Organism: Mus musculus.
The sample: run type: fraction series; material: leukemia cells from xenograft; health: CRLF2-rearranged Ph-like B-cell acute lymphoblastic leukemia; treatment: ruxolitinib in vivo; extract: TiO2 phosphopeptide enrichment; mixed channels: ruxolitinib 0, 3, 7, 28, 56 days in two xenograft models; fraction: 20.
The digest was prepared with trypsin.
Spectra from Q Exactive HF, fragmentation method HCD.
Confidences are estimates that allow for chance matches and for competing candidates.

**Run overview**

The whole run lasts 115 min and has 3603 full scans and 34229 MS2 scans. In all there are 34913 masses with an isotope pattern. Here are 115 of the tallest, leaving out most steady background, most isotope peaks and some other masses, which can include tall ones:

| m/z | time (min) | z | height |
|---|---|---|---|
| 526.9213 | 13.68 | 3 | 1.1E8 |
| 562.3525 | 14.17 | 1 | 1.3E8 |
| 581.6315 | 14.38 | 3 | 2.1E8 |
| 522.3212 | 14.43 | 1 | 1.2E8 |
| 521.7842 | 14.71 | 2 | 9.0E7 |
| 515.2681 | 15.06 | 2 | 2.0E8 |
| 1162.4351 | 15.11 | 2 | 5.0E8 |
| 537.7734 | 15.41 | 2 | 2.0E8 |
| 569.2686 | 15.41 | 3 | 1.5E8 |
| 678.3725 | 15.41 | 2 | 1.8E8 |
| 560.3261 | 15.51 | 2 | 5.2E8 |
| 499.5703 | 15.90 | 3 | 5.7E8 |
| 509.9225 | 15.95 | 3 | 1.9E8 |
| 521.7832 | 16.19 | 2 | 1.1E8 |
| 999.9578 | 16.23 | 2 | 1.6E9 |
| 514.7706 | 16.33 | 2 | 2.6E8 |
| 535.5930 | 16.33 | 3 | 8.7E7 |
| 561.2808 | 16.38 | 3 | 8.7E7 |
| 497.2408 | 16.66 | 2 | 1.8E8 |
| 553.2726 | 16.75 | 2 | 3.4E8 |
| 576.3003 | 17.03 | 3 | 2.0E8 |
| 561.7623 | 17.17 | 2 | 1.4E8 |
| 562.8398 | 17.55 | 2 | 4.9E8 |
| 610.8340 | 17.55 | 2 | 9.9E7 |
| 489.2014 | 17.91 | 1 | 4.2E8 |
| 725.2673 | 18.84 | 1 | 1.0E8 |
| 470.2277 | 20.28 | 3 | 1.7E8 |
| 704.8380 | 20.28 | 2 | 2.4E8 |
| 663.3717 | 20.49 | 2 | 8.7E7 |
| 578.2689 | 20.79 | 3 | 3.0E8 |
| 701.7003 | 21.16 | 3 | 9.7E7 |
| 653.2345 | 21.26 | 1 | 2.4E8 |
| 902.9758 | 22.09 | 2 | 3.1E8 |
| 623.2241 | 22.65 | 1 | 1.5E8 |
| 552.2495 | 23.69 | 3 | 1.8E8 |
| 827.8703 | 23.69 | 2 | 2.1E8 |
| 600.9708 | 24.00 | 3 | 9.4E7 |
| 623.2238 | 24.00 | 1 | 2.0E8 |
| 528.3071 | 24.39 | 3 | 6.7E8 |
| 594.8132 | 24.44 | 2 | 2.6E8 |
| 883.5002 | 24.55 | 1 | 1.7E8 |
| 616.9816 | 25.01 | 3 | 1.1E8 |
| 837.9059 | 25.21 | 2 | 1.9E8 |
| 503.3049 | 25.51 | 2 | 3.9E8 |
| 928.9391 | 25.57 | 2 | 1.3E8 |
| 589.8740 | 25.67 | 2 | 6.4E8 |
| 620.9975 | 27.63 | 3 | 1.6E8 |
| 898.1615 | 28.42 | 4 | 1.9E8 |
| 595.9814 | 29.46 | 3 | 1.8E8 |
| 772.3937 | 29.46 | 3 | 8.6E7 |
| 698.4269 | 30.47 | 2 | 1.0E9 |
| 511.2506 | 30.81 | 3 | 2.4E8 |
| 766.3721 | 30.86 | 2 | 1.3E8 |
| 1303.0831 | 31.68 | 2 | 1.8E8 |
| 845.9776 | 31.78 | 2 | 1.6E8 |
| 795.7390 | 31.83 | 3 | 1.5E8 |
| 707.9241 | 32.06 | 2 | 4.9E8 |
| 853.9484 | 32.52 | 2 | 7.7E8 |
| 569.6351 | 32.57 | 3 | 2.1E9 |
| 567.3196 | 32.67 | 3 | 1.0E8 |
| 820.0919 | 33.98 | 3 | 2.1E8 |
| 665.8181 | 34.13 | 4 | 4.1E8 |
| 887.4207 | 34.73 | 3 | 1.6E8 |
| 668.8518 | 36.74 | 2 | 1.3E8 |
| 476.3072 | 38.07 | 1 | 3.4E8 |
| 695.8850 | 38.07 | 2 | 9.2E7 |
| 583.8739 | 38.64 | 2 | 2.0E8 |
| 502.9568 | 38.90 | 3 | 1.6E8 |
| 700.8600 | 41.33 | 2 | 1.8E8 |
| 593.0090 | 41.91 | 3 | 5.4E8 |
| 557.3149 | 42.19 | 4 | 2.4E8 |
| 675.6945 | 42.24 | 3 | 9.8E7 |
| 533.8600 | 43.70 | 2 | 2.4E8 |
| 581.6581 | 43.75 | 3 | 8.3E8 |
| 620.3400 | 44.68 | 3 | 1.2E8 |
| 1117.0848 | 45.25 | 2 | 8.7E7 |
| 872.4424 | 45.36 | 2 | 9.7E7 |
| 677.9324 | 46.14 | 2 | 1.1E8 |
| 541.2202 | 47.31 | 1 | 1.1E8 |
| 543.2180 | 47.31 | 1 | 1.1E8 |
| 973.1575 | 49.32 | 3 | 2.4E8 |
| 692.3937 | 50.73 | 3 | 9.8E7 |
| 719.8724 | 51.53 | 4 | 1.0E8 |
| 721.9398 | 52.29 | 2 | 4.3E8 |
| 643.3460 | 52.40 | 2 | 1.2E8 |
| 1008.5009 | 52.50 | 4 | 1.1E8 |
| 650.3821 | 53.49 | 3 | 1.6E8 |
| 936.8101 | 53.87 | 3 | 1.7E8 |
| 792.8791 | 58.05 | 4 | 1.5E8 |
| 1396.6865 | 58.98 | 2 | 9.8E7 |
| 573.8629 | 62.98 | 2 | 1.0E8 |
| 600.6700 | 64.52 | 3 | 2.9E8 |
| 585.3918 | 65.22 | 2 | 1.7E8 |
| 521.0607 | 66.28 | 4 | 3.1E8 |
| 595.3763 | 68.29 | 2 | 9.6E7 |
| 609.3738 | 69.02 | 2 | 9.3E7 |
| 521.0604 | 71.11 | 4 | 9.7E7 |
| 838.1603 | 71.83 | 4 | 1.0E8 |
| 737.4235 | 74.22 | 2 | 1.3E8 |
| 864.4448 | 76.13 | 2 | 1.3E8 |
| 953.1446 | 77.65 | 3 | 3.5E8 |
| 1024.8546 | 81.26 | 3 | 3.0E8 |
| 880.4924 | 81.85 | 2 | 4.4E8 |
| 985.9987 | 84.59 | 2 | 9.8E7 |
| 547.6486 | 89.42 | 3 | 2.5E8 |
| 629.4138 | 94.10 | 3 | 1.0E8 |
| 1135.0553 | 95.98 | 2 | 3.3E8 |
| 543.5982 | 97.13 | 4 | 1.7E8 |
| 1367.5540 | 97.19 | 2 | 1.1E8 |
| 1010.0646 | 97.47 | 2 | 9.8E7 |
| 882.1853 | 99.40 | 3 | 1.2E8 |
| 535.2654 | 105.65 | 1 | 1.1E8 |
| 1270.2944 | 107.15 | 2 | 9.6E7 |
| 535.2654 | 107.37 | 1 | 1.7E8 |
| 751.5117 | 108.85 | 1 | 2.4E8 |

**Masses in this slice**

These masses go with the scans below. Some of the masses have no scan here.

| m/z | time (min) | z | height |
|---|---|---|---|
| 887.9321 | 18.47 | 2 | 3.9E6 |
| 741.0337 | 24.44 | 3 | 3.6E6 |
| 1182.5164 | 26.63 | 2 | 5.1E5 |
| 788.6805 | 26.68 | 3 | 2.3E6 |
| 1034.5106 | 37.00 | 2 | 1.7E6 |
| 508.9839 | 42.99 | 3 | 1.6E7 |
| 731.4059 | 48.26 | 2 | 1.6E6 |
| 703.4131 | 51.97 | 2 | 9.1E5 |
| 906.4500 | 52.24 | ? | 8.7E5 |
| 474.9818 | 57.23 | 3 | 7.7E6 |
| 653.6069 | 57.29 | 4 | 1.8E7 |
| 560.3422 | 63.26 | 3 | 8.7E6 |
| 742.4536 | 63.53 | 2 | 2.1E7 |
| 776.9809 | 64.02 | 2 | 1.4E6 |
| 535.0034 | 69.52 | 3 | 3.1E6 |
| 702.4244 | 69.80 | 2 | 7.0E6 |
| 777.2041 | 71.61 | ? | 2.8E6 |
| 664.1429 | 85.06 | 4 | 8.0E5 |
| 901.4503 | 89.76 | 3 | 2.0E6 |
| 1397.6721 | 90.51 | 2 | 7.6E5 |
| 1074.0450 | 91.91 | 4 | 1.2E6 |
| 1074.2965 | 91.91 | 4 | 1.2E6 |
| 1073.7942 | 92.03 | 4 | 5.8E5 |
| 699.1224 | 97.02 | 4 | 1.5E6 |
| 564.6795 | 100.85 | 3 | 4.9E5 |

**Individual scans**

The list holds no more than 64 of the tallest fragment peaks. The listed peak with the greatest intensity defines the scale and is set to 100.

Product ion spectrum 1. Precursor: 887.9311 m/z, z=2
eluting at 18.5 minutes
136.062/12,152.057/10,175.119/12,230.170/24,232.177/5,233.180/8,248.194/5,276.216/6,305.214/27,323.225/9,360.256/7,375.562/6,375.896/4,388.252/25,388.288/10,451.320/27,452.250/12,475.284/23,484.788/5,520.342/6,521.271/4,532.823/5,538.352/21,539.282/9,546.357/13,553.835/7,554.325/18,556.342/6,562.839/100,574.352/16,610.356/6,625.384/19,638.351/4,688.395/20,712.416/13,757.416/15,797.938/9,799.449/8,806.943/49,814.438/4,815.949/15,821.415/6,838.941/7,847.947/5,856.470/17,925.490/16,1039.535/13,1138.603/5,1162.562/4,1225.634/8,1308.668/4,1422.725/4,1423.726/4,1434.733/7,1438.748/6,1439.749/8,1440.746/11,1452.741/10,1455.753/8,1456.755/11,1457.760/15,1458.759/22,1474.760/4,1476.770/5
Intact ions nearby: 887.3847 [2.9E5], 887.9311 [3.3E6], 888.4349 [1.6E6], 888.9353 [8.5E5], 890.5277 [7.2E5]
Peak identities:
intact tag 305.214
y1 451.320
b1 452.250
b2-CH4SO 475.284
y2-H2O 520.342
b2-H2O 521.271
y2 538.352
b2 539.282
b3-CH4SO 574.352
a3 610.356
y3 625.384
b3 638.351
b4-CH4SO 688.395
y4 712.416
y5 799.449
b5-H3PO4 821.415
parent-H3PO4^2 838.941
y6 856.470
y7-H3PO4 925.490
y8-H3PO4 1039.535
y9-H3PO4 1138.603
y10-H3PO4 1225.634
Candidate: (+304.21)-M(+15.99)SVNS(+79.97)GSSSSK(+304.21)
Estimated probability: 99%

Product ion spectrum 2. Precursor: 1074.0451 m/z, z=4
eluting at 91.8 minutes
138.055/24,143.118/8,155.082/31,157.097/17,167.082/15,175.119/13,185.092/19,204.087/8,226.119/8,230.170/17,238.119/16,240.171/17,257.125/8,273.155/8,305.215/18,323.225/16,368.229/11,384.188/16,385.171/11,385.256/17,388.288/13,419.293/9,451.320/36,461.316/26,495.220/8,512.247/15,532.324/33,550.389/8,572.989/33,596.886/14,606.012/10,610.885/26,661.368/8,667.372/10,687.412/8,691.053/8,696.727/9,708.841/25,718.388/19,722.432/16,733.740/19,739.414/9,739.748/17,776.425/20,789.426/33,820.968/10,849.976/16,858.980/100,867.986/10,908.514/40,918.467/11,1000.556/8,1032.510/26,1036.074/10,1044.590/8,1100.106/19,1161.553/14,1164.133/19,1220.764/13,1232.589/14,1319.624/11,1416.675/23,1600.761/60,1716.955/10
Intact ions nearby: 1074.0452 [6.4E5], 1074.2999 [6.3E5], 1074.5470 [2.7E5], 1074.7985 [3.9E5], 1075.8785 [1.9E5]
Peak identities:
internal PG 155.082
internal PS-CO 157.097
internal PS-H2O 167.082
y1 175.119
internal PS 185.092
internal QP 226.119
internal QQ 257.125
intact tag 305.215
y3-NH3 368.229
internal PSAQ 384.188
internal PSAE 385.171
y3 385.256
b1 461.316
internal PSAQQ 512.247
y4 532.324
b5^2 610.885
y5 661.368
b3 687.412
y13^2 708.841
y6 718.388
b8-H3PO4^2 722.432
y7 789.426
b11-H3PO4^2 858.980
b12-H3PO4^2 908.514
y8 918.467
b14-H3PO4^2 1000.556
y9 1032.510
b15-H3PO4^2 1036.074
b16-H3PO4^2 1100.106
y10 1161.553
b17-H3PO4^2 1164.133
b5 1220.764
y11 1232.589
y12 1319.624
y13 1416.675
y15 1600.761
b11-H3PO4 1716.955
Candidate: (+304.21)-RPETK(+304.21)PGS(+79.97)TGDVPSAQQPGIPSPSAENEAGEFPLR selected as M+1
Estimated probability: 90%
Other candidates: (+304.21)-RPETK(+304.21)PGST(+79.97)GDVPSAQQPGIPSPSAENEAGEFPLR selected as M+1 (confidence 5%)

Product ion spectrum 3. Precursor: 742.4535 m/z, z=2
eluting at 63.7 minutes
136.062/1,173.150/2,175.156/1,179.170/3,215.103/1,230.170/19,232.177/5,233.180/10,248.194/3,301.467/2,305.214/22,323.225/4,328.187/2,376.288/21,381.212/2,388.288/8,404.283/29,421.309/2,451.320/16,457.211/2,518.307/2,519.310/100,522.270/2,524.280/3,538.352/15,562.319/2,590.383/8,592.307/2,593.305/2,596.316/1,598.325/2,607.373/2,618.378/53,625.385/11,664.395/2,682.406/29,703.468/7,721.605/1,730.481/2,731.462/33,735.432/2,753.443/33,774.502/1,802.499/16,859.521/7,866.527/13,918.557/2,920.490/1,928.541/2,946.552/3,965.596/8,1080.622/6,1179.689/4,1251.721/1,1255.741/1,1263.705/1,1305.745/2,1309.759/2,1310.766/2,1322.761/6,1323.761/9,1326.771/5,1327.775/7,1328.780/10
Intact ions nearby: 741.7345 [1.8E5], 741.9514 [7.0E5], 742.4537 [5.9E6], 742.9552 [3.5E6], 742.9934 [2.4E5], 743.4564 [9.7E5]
Peak identities:
internal DV 215.103
intact tag 305.214
internal DVI 328.187
a1 376.288
b1 404.283
y1 451.320
b2 519.310
y2 538.352
a3 590.383
y3-H2O 607.373
b3 618.378
y3 625.385
y4-H2O 664.395
y4 682.406
a4 703.468
b4 731.462
y5-H2O 735.432
y5 753.443
a5 774.502
b5 802.499
b6 859.521
y6 866.527
a7 918.557
b7-H2O 928.541
b7 946.552
y7 965.596
y8 1080.622
Candidate: (+304.21)-VDVIAGSSK(+304.21)
Estimated probability: 99%

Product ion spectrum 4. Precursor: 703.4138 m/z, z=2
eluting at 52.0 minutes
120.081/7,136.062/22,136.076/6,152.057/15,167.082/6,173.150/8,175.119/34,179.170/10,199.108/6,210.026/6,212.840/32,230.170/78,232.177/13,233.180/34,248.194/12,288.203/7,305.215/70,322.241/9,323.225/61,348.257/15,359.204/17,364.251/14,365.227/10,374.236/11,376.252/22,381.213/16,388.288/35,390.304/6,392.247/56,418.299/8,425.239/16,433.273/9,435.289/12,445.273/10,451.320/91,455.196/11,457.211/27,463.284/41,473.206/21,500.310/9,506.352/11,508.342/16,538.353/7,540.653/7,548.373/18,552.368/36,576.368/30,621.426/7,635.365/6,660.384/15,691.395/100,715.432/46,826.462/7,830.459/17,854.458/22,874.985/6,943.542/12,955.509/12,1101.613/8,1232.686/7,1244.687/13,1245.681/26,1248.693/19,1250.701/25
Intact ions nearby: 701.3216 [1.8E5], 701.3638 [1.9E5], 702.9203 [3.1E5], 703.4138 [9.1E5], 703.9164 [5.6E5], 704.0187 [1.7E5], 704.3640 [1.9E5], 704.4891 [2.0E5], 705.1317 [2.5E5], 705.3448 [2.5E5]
Peak identities:
immonium Y 136.076
intact tag 305.215
a1 364.251
b1 392.247
a2 435.289
b2-H2O 445.273
y1 451.320
b2 463.284
a3 548.373
y2 552.368
b3 576.368
b4 691.395
y3 715.432
a5 826.462
y4 830.459
b5 854.458
y5 943.542
b6 955.509
Candidate: (+304.21)-SALDYTK(+304.21)
Estimated probability: 99%

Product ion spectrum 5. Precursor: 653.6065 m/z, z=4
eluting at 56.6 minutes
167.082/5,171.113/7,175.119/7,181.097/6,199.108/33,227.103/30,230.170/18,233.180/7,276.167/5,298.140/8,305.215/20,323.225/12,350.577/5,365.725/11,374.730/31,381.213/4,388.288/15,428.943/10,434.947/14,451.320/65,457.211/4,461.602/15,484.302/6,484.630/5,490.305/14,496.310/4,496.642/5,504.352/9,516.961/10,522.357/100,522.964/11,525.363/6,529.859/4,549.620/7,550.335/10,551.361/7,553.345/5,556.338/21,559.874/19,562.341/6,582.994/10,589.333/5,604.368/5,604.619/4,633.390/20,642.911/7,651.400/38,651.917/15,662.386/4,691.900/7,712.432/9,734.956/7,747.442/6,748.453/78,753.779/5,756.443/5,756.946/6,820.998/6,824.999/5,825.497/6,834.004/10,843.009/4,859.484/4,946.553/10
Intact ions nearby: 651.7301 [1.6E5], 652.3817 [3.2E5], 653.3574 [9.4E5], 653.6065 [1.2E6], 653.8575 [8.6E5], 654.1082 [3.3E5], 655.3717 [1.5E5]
Peak identities: -
Candidate: unknown

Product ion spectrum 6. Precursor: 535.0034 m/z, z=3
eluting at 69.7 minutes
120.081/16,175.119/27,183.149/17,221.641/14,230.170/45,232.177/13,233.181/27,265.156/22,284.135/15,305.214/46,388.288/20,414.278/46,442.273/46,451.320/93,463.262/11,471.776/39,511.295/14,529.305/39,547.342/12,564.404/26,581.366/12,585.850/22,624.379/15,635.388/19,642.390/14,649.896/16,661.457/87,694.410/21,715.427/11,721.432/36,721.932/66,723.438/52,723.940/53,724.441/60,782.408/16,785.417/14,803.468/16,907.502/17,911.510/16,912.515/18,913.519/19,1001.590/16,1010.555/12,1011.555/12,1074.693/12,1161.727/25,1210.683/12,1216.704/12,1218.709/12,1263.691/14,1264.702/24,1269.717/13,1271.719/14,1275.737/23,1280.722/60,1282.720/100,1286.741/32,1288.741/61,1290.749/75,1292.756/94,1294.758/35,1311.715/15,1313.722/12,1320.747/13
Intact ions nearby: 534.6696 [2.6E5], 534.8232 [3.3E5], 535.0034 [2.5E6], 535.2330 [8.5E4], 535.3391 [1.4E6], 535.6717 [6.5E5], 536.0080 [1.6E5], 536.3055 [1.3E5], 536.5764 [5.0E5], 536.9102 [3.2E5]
Peak identities:
b1^2 221.641
b2^2 265.156
intact tag 305.214
a1 414.278
b1 442.273
y1 451.320
b6-NH3^2 463.262
b6^2 471.776
b2-H2O 511.295
b2 529.305
y2 564.404
y8^2 581.366
b3-H2O 624.379
b3 642.390
y3 661.457
y7 1074.693
y8 1161.727
Candidate: (+304.21)-HSLSGRPLK(+304.21)
Estimated probability: 99%

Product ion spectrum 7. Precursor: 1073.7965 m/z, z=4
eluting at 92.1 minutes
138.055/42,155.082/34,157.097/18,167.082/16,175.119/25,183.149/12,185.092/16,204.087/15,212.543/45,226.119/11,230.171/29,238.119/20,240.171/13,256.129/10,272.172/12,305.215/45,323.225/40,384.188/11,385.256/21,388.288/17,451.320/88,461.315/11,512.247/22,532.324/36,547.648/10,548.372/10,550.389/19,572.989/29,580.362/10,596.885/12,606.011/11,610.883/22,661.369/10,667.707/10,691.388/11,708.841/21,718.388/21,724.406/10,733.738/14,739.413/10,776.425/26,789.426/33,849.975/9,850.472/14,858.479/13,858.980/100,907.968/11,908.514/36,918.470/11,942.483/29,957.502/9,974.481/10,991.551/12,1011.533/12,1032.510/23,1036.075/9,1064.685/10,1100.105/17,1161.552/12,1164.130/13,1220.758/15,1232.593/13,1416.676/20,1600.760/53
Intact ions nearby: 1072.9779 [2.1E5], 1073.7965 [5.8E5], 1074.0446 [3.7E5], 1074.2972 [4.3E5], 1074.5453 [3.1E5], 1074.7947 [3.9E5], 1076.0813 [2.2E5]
Peak identities:
internal PG 155.082
internal PS-CO 157.097
internal PS-H2O 167.082
y1 175.119
internal PS 185.092
internal QP 226.119
internal PSA-H2O 238.119
internal PSA 256.129
intact tag 305.215
internal PSAQ 384.188
y3 385.256
b1 461.315
internal PSAQQ 512.247
y4 532.324
b5^2 610.883
y5 661.369
y13^2 708.841
y6 718.388
y7 789.426
b11-H3PO4^2 858.980
b11^2 907.968
b12-H3PO4^2 908.514
y8 918.470
b12^2 957.502
y9 1032.510
b15-H3PO4^2 1036.075
b16-H3PO4^2 1100.105
y10 1161.552
b17-H3PO4^2 1164.130
b5 1220.758
y11 1232.593
y13 1416.676
y15 1600.760
Candidate: (+304.21)-RPETK(+304.21)PGS(+79.97)TGDVPSAQQPGIPSPSAENEAGEFPLR
Estimated probability: 60%
Other candidates: (+304.21)-RPETK(+304.21)PGST(+79.97)GDVPSAQQPGIPSPSAENEAGEFPLR (confidence 35%)

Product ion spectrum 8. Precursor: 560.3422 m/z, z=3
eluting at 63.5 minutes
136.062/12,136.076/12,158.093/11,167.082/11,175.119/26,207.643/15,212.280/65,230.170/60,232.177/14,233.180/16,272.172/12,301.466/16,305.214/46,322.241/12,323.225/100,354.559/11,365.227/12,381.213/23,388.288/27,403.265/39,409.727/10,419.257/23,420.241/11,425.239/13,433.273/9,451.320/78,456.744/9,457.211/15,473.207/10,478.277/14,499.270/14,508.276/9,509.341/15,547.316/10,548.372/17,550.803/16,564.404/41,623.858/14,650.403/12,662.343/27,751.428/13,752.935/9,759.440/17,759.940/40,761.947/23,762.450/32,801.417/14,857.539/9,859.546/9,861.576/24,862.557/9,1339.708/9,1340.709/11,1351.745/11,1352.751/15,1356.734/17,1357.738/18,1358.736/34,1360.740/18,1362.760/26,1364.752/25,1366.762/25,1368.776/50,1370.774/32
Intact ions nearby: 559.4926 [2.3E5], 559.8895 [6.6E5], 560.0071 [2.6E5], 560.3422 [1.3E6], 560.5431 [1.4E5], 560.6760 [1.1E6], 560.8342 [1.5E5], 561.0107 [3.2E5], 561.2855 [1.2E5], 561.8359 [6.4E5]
Peak identities:
intact tag 305.214
b4^2 409.727
b1 419.257
y1 451.320
y6^2 509.341
b2 547.316
y2 564.404
b3 662.343
b4-NH3 801.417
y5 861.576
Candidate: (+304.21)-NQDRPSLLK(+304.21)
Estimated probability: 99%

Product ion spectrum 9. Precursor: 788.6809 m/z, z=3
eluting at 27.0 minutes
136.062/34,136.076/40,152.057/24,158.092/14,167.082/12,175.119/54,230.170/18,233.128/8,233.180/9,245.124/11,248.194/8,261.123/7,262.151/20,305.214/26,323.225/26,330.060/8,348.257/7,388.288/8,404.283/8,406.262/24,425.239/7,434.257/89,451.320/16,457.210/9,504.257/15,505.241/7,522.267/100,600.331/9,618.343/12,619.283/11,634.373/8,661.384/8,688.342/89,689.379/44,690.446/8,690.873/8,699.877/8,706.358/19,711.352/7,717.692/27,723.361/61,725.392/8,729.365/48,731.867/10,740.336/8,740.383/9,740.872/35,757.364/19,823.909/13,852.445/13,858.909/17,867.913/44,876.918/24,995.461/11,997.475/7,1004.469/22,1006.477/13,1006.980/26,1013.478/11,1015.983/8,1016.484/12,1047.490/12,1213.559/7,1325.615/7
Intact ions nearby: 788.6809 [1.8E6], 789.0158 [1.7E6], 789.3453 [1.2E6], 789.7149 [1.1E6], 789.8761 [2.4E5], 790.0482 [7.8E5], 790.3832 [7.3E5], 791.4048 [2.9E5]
Peak identities:
immonium Y 136.076
y1-NH3 158.092
y1 175.119
internal PY-CO 233.128
y2-NH3 245.124
internal PY 261.123
y2 262.151
intact tag 305.214
a1 406.262
b1 434.257
y4-H2O 504.257
y4-NH3 505.241
y4 522.267
b3-H2O 600.331
b3 618.343
a4 661.384
y6-H3PO4 688.342
b4 689.379
b10^2 706.358
b11-H3PO4^2 740.872
b5 852.445
Candidate: (+304.21)-EPSAYQSSTRS(+79.97)PS(+79.97)PYSR
Estimated probability: 98%

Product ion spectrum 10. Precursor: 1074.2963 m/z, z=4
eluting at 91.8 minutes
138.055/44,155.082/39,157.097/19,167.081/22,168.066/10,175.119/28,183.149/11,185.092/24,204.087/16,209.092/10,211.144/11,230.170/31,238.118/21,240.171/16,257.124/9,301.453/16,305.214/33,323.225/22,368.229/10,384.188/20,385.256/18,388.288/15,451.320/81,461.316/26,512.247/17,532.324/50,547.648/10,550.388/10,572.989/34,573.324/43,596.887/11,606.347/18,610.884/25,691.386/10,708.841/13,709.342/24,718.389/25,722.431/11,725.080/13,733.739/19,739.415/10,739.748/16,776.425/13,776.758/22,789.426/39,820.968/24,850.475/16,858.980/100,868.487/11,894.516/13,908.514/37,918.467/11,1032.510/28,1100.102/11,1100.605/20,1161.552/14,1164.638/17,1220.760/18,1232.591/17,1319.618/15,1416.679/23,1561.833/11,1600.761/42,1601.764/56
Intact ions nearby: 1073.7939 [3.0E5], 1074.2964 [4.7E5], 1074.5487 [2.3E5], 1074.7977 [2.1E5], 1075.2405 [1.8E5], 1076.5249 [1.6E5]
Peak identities:
y1 175.119
intact tag 305.214
y3-NH3 368.229
internal PSAQ 384.188
y3 385.256
b1 461.316
internal PSAQQ 512.247
y4 532.324
b5^2 610.884
y13^2 708.841
y13^2+i 709.342
y6 718.389
b8-H3PO4^2 722.431
y7 789.426
b11-H3PO4^2 858.980
b12-H3PO4^2 908.514
y8 918.467
y9 1032.510
b16-H3PO4^2 1100.102
b16-H3PO4^2+i 1100.605
y10 1161.552
b5 1220.760
y11 1232.591
y12 1319.618
y13 1416.679
y15 1600.761
y15+i 1601.764
Candidate: (+304.21)-RPETK(+304.21)PGS(+79.97)TGDVPSAQQPGIPSPSAENEAGEFPLR selected as M+2
Estimated probability: 90%
Other candidates: (+304.21)-RPETK(+304.21)PGST(+79.97)GDVPSAQQPGIPSPSAENEAGEFPLR selected as M+2 (confidence 5%)

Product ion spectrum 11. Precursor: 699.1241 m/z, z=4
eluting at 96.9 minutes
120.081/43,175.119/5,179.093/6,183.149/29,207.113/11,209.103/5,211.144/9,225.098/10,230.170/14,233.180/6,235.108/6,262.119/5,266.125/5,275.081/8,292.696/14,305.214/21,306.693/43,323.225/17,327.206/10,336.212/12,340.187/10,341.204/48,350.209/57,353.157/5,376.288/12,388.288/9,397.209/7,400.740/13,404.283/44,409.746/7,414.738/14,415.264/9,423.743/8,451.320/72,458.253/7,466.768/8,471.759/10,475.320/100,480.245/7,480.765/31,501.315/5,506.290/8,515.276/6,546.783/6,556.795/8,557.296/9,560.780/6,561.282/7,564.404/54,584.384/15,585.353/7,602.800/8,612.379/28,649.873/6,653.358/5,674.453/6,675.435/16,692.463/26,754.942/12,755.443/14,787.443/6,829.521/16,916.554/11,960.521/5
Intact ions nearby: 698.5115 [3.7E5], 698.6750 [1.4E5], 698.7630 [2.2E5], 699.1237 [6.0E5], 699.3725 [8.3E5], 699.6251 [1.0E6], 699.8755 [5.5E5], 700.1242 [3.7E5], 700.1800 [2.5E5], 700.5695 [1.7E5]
Peak identities:
immonium F 120.081
internal PI-CO 183.149
internal SF-CO 207.113
internal AH 209.103
internal PI 211.144
internal HS 225.098
internal SF 235.108
internal FN 262.119
internal HQ 266.125
internal NC(+57.02) 275.081
intact tag 305.214
b3^2 306.693
internal PIE 340.187
b4-H2O^2 341.204
b4^2 350.209
internal SHQ 353.157
a1 376.288
internal PIEG 397.209
b1 404.283
b5-H2O^2 414.738
y4^2 415.264
b5^2 423.743
y1 451.320
b6-H2O^2 471.759
b2 475.320
b6^2 480.765
b7^2 560.780
b7^2+i 561.282
y2 564.404
a3 584.384
b3 612.379
y3-H2O 674.453
y3-NH3 675.435
y3 692.463
y4 829.521
y5 916.554
b6 960.521
Candidate: (+304.21)-VAHSFNC(+57.02)TPIEGM(+15.99)LSHQLK(+304.21)
Estimated probability: 99%

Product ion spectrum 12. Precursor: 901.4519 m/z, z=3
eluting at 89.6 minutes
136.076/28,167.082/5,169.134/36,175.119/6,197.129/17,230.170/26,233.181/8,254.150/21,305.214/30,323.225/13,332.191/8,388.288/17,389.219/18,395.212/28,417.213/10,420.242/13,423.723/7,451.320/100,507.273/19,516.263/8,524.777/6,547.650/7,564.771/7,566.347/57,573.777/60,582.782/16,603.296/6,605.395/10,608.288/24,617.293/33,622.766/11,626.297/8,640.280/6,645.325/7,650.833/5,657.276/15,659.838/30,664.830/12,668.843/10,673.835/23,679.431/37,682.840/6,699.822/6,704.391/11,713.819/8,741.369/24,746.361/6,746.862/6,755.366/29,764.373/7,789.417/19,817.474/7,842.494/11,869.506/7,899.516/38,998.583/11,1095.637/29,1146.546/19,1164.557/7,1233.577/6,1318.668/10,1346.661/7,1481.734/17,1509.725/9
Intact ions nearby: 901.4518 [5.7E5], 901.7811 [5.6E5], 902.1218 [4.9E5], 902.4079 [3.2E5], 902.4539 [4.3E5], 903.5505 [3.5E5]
Peak identities:
immonium Y 136.076
internal PV-CO 169.134
internal PV 197.129
internal PVG 254.150
intact tag 305.214
b3^2 332.191
b5-H3PO4^2 395.212
internal YPVG 417.213
b6-H3PO4^2 423.723
y1 451.320
b2 507.273
b8-H3PO4^2 516.263
y2 566.347
b9-H3PO4^2 573.777
b10-H3PO4^2 617.293
b9^2 622.766
internal PVGYLD 645.325
b10-H2O^2 657.276
b11-H3PO4^2 673.835
y3 679.431
b11-H2O^2 713.819
b12-H3PO4^2 755.366
b5-H3PO4 789.417
y4 842.494
y5 899.516
y6 998.583
y7 1095.637
b9-H3PO4 1146.546
b10-H3PO4 1233.577
b11-H3PO4 1346.661
b12-H3PO4 1509.725
Candidate: (+304.21)-SDRGS(+79.97)GQGDSLYPVGYLDK(+304.21)
Estimated probability: 99%

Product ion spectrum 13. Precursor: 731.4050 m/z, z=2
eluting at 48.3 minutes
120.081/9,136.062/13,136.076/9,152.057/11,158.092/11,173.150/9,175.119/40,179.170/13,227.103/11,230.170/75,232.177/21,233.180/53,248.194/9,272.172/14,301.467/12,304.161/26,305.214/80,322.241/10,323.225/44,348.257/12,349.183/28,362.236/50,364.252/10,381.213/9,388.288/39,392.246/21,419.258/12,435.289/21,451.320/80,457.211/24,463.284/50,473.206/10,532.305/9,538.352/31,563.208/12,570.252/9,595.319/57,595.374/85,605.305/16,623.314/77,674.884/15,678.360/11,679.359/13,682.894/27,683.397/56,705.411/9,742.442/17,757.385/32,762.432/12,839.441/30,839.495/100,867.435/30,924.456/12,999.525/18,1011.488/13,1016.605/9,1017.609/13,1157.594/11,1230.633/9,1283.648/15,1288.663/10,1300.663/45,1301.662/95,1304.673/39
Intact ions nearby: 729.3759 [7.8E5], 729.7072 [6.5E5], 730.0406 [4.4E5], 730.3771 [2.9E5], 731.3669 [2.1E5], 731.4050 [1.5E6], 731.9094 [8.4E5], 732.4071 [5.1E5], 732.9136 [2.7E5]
Peak identities:
immonium F 120.081
intact tag 305.214
b1 362.236
a2 435.289
y1 451.320
b2 463.284
y2 538.352
a3 595.319
y3 595.374
b3-H2O 605.305
b3 623.314
y4 742.442
a5 839.441
y5 839.495
b5 867.435
b6 924.456
y6 999.525
b7 1011.488
Candidate: (+304.21)-GTC(+57.02)PFGSK(+304.21)
Estimated probability: 99%

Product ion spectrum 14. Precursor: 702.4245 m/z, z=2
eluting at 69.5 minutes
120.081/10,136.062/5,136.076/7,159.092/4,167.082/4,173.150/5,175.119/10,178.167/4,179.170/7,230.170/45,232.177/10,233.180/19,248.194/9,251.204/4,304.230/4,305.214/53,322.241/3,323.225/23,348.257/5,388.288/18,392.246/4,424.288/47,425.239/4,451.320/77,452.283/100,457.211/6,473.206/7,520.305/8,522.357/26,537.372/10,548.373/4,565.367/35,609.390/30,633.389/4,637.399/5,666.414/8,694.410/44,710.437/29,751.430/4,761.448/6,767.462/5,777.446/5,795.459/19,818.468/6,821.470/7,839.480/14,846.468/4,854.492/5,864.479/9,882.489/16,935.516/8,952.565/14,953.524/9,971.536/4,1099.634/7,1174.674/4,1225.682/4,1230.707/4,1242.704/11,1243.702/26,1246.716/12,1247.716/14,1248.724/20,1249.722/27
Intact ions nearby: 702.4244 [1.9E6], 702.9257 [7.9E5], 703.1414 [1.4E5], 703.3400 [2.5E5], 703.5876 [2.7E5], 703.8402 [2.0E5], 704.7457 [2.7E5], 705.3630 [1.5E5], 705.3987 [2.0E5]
Peak identities:
immonium F 120.081
intact tag 305.214
a1 424.288
y1 451.320
b1 452.283
y2 522.357
a2 537.372
b2 565.367
y3 609.390
a3 666.414
b3 694.410
y4 710.437
a4 767.462
b4-H2O 777.446
b4 795.459
y5-H2O 821.470
y5 839.480
a5 854.492
b5-H2O 864.479
b5 882.489
b6-H2O 935.516
y6 952.565
b6 953.524
Candidate: (+304.21)-FLETSAK(+304.21)
Estimated probability: 70%
Other candidates: (+304.21)-FIETSAK(+304.21) (confidence 30%)

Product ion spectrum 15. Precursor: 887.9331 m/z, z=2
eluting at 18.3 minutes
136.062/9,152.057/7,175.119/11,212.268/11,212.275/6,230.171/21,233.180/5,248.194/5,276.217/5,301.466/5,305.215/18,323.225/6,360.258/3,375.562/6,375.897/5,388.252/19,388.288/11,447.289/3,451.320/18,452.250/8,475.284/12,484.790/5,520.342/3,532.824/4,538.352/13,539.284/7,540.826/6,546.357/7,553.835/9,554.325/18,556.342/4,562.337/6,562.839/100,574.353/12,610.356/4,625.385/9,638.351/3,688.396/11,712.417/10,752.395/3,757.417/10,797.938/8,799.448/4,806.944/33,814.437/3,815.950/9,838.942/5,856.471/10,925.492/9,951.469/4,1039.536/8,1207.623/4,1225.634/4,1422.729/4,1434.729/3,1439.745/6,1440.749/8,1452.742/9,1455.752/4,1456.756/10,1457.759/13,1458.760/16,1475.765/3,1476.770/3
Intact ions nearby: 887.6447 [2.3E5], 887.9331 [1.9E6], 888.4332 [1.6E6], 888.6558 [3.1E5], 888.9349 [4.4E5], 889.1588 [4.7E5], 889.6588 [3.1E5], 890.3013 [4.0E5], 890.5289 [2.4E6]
Same precursor as scan 1 and at about the same time. The peaks in common include that scan's b2, b3, y1, y2, y3, y4, y5 and y6.
Peak identities:
intact tag 305.215
y1 451.320
b1 452.250
b2-CH4SO 475.284
y2-H2O 520.342
y2 538.352
b2 539.284
b3-CH4SO 574.353
a3 610.356
y3 625.385
b3 638.351
b4-CH4SO 688.396
y4 712.417
b4 752.395
y5 799.448
parent-H3PO4^2 838.942
y6 856.471
y7-H3PO4 925.492
y8-H3PO4 1039.536
y10-H3PO4 1225.634
Candidate: (+304.21)-M(+15.99)SVNS(+79.97)GSSSSK(+304.21)
Estimated probability: 99%

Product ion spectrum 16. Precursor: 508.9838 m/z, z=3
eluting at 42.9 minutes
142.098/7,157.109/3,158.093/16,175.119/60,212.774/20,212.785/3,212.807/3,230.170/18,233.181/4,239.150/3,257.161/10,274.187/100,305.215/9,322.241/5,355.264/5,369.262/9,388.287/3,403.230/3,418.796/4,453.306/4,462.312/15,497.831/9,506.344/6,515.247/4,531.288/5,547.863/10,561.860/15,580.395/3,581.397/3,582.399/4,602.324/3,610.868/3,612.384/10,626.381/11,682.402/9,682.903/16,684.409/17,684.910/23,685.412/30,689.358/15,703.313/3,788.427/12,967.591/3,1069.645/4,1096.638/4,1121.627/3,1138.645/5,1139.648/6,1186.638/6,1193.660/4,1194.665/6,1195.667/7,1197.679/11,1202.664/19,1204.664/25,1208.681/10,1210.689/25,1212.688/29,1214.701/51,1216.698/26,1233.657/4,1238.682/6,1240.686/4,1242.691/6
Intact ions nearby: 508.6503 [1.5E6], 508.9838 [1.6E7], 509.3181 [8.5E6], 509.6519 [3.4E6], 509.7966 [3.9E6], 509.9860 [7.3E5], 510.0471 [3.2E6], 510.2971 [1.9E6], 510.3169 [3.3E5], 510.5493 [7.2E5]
Peak identities:
y1-H2O 157.109
y1-NH3 158.093
y1 175.119
y2-NH3 257.161
y2 274.187
intact tag 305.215
b1^2 369.262
y3 403.230
b2^2 418.796
b3-H2O^2 453.306
b3^2 462.312
b4^2 497.831
y4 531.288
b5^2 561.860
y5 602.324
b6^2 626.381
y6 689.358
y7 788.427
Candidate: (+304.21)-K(+304.21)VSAQEVR
Estimated probability: 99%

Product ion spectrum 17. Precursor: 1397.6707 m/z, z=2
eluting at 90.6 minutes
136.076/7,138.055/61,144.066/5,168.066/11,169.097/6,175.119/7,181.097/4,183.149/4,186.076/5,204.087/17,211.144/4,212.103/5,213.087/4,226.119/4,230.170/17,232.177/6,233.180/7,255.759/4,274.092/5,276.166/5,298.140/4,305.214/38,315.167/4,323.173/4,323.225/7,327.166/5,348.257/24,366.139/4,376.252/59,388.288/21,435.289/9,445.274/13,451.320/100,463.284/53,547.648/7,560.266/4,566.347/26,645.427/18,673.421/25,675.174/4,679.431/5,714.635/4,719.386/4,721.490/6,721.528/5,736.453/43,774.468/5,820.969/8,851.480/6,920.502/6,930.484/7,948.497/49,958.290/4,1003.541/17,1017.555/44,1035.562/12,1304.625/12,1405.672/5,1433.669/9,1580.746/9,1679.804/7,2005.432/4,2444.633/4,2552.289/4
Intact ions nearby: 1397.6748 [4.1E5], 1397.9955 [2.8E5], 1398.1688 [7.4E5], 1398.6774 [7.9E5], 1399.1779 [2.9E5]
Peak identities:
internal PI-CO 183.149
internal PI 211.144
intact tag 305.214
a1 348.257
b1 376.252
a2 435.289
b2-H2O 445.274
y1 451.320
b2 463.284
y2 566.347
a4 645.427
b4 673.421
y3 679.431
y4 736.453
b5 774.468
y5 851.480
y6-H3PO4 920.502
b7 1003.541
y7-H3PO4 1017.555
b10 1304.625
a11 1405.672
b11 1433.669
b12 1580.746
b13 1679.804
Candidate: (+304.21)-ASPITNDGEDEFVPS(+79.97)DGLDK(+304.21)
Estimated probability: 99%

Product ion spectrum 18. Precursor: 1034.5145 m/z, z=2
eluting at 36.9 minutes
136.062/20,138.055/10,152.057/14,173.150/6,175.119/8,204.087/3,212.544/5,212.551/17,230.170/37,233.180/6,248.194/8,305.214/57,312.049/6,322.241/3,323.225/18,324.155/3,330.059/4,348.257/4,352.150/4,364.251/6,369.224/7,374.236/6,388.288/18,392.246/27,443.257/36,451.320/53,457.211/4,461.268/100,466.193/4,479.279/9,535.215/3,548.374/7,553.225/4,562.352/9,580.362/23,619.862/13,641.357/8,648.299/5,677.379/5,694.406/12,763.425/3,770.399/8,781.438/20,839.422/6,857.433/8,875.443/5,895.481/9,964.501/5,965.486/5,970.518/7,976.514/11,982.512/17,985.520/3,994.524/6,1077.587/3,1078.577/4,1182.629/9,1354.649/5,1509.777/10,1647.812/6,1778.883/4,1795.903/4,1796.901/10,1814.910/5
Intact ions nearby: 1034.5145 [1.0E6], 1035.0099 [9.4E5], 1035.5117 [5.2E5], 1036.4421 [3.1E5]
Peak identities:
intact tag 305.214
a1 364.251
b1 392.246
y1 451.320
b2-H2O 461.268
b2 479.279
y2-H2O 562.352
y2 580.362
y3-NH3 677.379
y3 694.406
y4-H2O 763.425
y4 781.438
b6-H3PO4 875.443
y5 895.481
y6-H2O 964.501
y6-NH3 965.486
y6 982.512
parent-H3PO4^2 985.520
y7-H2O 1077.587
y7-NH3 1078.577
y8 1182.629
Candidate: (+304.21)-SSPT(+79.97)Q(+0.98)SLSNSNEK(+304.21)
Estimated probability: 45%
Other candidates: (+304.21)-SSPT(+79.97)QSLSNSNEK(+304.21) selected as M+1 (confidence 35%); (+304.21)-SS(+79.97)PTQSLSNSNEK(+304.21) selected as M+1 (confidence 10%)

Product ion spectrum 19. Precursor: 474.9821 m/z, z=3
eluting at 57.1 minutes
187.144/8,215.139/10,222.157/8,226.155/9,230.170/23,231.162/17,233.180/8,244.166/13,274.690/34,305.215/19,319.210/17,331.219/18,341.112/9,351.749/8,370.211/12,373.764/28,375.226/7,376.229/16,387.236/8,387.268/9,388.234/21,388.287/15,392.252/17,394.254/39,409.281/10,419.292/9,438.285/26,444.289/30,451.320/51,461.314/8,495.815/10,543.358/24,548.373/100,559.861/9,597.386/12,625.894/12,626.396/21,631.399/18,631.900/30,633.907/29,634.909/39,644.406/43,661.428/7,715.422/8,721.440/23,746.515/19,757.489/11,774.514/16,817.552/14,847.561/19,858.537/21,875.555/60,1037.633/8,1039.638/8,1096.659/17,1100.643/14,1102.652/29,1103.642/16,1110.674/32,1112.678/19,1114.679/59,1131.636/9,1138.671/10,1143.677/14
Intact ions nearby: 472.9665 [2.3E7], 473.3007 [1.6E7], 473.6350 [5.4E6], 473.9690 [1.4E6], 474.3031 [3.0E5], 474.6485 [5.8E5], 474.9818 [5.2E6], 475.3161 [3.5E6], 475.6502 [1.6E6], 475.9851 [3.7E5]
Peak identities: -
Candidate: unassigned

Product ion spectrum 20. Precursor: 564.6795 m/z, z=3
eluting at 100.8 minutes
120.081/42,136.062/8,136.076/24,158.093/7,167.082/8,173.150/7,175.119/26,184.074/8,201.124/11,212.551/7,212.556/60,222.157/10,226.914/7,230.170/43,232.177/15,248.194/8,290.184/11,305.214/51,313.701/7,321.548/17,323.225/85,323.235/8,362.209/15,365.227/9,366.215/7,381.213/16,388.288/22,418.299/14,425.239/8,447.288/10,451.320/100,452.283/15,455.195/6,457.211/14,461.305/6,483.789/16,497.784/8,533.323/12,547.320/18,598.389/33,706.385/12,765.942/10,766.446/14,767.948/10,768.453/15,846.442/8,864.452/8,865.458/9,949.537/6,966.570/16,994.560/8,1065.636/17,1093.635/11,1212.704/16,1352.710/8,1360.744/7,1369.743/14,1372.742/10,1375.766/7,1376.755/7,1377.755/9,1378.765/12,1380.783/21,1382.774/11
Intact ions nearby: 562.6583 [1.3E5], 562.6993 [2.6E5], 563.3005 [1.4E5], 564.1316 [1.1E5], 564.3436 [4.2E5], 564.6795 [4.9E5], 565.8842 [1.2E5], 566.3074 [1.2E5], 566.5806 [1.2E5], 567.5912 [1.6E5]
Peak identities:
immonium F 120.081
intact tag 305.214
b3^2 362.209
y1 451.320
b1 452.283
b6^2 497.784
b7^2 547.320
y2 598.389
b3-NH3 706.385
b5-NH3 864.452
b5-NH3+i 865.458
a6 966.570
b6 994.560
a7 1065.636
b7 1093.635
Candidate: (+304.21)-FRDASLVFK(+304.21) selected as M+1
Estimated probability: 98%

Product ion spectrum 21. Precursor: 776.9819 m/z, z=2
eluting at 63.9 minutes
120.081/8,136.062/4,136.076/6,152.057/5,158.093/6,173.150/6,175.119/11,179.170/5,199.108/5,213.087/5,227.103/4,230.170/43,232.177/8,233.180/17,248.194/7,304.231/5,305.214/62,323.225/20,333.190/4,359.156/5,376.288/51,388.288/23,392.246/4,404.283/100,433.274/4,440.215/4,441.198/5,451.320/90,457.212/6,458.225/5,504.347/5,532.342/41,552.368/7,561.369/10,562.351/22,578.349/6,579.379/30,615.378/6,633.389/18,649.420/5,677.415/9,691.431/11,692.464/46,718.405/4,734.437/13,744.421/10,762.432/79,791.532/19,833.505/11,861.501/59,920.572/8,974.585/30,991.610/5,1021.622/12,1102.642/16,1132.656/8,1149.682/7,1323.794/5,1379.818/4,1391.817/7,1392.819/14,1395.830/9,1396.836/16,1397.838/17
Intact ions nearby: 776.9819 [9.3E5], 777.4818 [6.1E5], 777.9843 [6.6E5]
Peak identities:
intact tag 305.214
internal QTE 359.156
a1 376.288
b1 404.283
y1 451.320
internal QTEV 458.225
a2 504.347
b2 532.342
y2-H2O 561.369
y2-NH3 562.351
y2 579.379
b3-H2O 615.378
b3 633.389
y3 692.464
a4 734.437
b4-H2O 744.421
b4 762.432
y4 791.532
a5 833.505
b5 861.501
y5 920.572
b6 974.585
y6 1021.622
b7 1102.642
y7-NH3 1132.656
y7 1149.682
Candidate: (+304.21)-VQTEVLQK(+304.21)
Estimated probability: 99%

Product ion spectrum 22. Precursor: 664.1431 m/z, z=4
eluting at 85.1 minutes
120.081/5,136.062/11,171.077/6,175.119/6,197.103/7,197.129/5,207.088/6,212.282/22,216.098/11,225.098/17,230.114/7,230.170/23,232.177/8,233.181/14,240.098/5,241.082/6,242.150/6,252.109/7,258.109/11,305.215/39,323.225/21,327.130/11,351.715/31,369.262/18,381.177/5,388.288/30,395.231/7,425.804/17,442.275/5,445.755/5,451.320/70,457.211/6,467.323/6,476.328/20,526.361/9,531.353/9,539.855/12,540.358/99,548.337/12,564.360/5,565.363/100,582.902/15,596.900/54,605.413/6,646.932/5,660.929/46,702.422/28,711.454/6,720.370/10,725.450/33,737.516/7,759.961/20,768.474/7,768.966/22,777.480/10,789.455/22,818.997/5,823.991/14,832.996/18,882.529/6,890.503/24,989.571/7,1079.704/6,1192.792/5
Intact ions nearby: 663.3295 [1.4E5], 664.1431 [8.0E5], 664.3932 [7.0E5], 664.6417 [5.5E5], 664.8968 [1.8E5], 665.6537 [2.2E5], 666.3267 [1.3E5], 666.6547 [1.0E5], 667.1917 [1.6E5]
Peak identities:
internal SH-CO 197.103
internal SH-H2O 207.088
internal SQ 216.098
internal SH 225.098
internal TQ 230.114
internal QE-H2O 240.098
internal QI 242.150
internal HN 252.109
internal QE 258.109
intact tag 305.215
y3^2 351.715
b1^2 369.262
y4^2 395.231
b2^2 425.804
y5^2 445.755
y1 451.320
b3-H2O^2 467.323
b3^2 476.328
b4-H2O^2 531.353
b4^2 540.358
y2-NH3 548.337
y2 565.363
b5^2 596.900
b6^2 660.929
y3 702.422
b7^2 725.450
b1 737.516
b8-H2O^2 759.961
b8^2 768.966
y4 789.455
b9-H2O^2 823.991
b9^2 832.996
b10^2 882.529
y5 890.503
y6 989.571
b4 1079.704
b5 1192.792
Candidate: (+304.21)-K(+304.21)LTQIQESQVTSHNK(+304.21)
Estimated probability: 99%

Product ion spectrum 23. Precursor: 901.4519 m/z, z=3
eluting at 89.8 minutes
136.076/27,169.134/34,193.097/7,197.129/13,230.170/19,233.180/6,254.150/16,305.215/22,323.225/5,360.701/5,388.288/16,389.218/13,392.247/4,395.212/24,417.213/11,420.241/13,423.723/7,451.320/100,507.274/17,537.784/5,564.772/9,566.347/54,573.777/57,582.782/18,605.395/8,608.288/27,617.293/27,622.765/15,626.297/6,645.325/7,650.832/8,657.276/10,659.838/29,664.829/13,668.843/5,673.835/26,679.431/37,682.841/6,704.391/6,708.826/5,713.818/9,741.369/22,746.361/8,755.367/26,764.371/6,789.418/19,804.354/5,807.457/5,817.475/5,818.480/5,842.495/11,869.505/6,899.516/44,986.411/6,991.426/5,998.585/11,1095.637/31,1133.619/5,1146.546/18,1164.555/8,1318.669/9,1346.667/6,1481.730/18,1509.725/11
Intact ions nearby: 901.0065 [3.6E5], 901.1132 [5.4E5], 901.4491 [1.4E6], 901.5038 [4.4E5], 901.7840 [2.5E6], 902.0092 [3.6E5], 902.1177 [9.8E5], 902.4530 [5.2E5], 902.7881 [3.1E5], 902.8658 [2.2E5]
Same precursor as scan 12 and at about the same time. The peaks in common include that scan's b9^2, y1, y2, y3, y4, y5, y6 and y7.
Peak identities:
immonium Y 136.076
internal PV-CO 169.134
internal PV 197.129
internal PVG 254.150
intact tag 305.215
b4^2 360.701
b1 392.247
b5-H3PO4^2 395.212
internal YPVG 417.213
b6-H3PO4^2 423.723
y1 451.320
b2 507.274
y2 566.347
b9-H3PO4^2 573.777
b10-H3PO4^2 617.293
b9^2 622.765
internal PVGYLD 645.325
b10-H2O^2 657.276
b11-H3PO4^2 673.835
y3 679.431
b11-H2O^2 713.818
b12-H3PO4^2 755.367
b5-H3PO4 789.418
b12^2 804.354
y4 842.495
y5 899.516
y6 998.585
y7 1095.637
b9-H3PO4 1146.546
b11-H3PO4 1346.667
b12-H3PO4 1509.725
Candidate: (+304.21)-SDRGS(+79.97)GQGDSLYPVGYLDK(+304.21)
Estimated probability: 99%

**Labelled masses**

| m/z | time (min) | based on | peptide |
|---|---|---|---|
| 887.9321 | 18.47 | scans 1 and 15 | (+304.21)-M(+15.99)SVNS(+79.97)GSSSSK(+304.21) |
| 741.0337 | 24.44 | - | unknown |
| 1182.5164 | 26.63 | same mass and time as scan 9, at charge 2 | (+304.21)-EPSAYQSSTRS(+79.97)PS(+79.97)PYSR |
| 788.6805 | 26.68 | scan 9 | (+304.21)-EPSAYQSSTRS(+79.97)PS(+79.97)PYSR |
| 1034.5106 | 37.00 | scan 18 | (+304.21)-SSPT(+79.97)Q(+0.98)SLSNSNEK(+304.21) (modification uncertain) |
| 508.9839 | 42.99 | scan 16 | (+304.21)-K(+304.21)VSAQEVR |
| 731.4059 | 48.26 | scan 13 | (+304.21)-GTC(+57.02)PFGSK(+304.21) |
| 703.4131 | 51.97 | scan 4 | (+304.21)-SALDYTK(+304.21) |
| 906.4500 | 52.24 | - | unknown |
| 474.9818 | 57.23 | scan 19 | unknown |
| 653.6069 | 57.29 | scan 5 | unknown |
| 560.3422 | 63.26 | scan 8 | (+304.21)-NQDRPSLLK(+304.21) |
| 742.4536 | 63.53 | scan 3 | (+304.21)-VDVIAGSSK(+304.21) |
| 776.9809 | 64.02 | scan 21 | (+304.21)-VQTEVLQK(+304.21) |
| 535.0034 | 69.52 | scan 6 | (+304.21)-HSLSGRPLK(+304.21) |
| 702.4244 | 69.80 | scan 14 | (+304.21)-FLETSAK(+304.21) (I or L uncertain) |
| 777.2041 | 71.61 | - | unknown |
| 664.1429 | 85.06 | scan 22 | (+304.21)-K(+304.21)LTQIQESQVTSHNK(+304.21) |
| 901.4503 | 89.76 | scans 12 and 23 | (+304.21)-SDRGS(+79.97)GQGDSLYPVGYLDK(+304.21) |
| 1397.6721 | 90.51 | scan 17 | (+304.21)-ASPITNDGEDEFVPS(+79.97)DGLDK(+304.21) |
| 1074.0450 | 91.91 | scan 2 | (+304.21)-RPETK(+304.21)PGS(+79.97)TGDVPSAQQPGIPSPSAENEAGEFPLR selected as M+1 (site uncertain) |
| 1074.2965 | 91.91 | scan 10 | (+304.21)-RPETK(+304.21)PGS(+79.97)TGDVPSAQQPGIPSPSAENEAGEFPLR selected as M+2 (site uncertain) |
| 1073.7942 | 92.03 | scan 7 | (+304.21)-RPETK(+304.21)PGS(+79.97)TGDVPSAQQPGIPSPSAENEAGEFPLR (site uncertain) |
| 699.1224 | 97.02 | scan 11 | (+304.21)-VAHSFNC(+57.02)TPIEGM(+15.99)LSHQLK(+304.21) |
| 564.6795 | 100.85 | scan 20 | (+304.21)-FRDASLVFK(+304.21) selected as M+1 |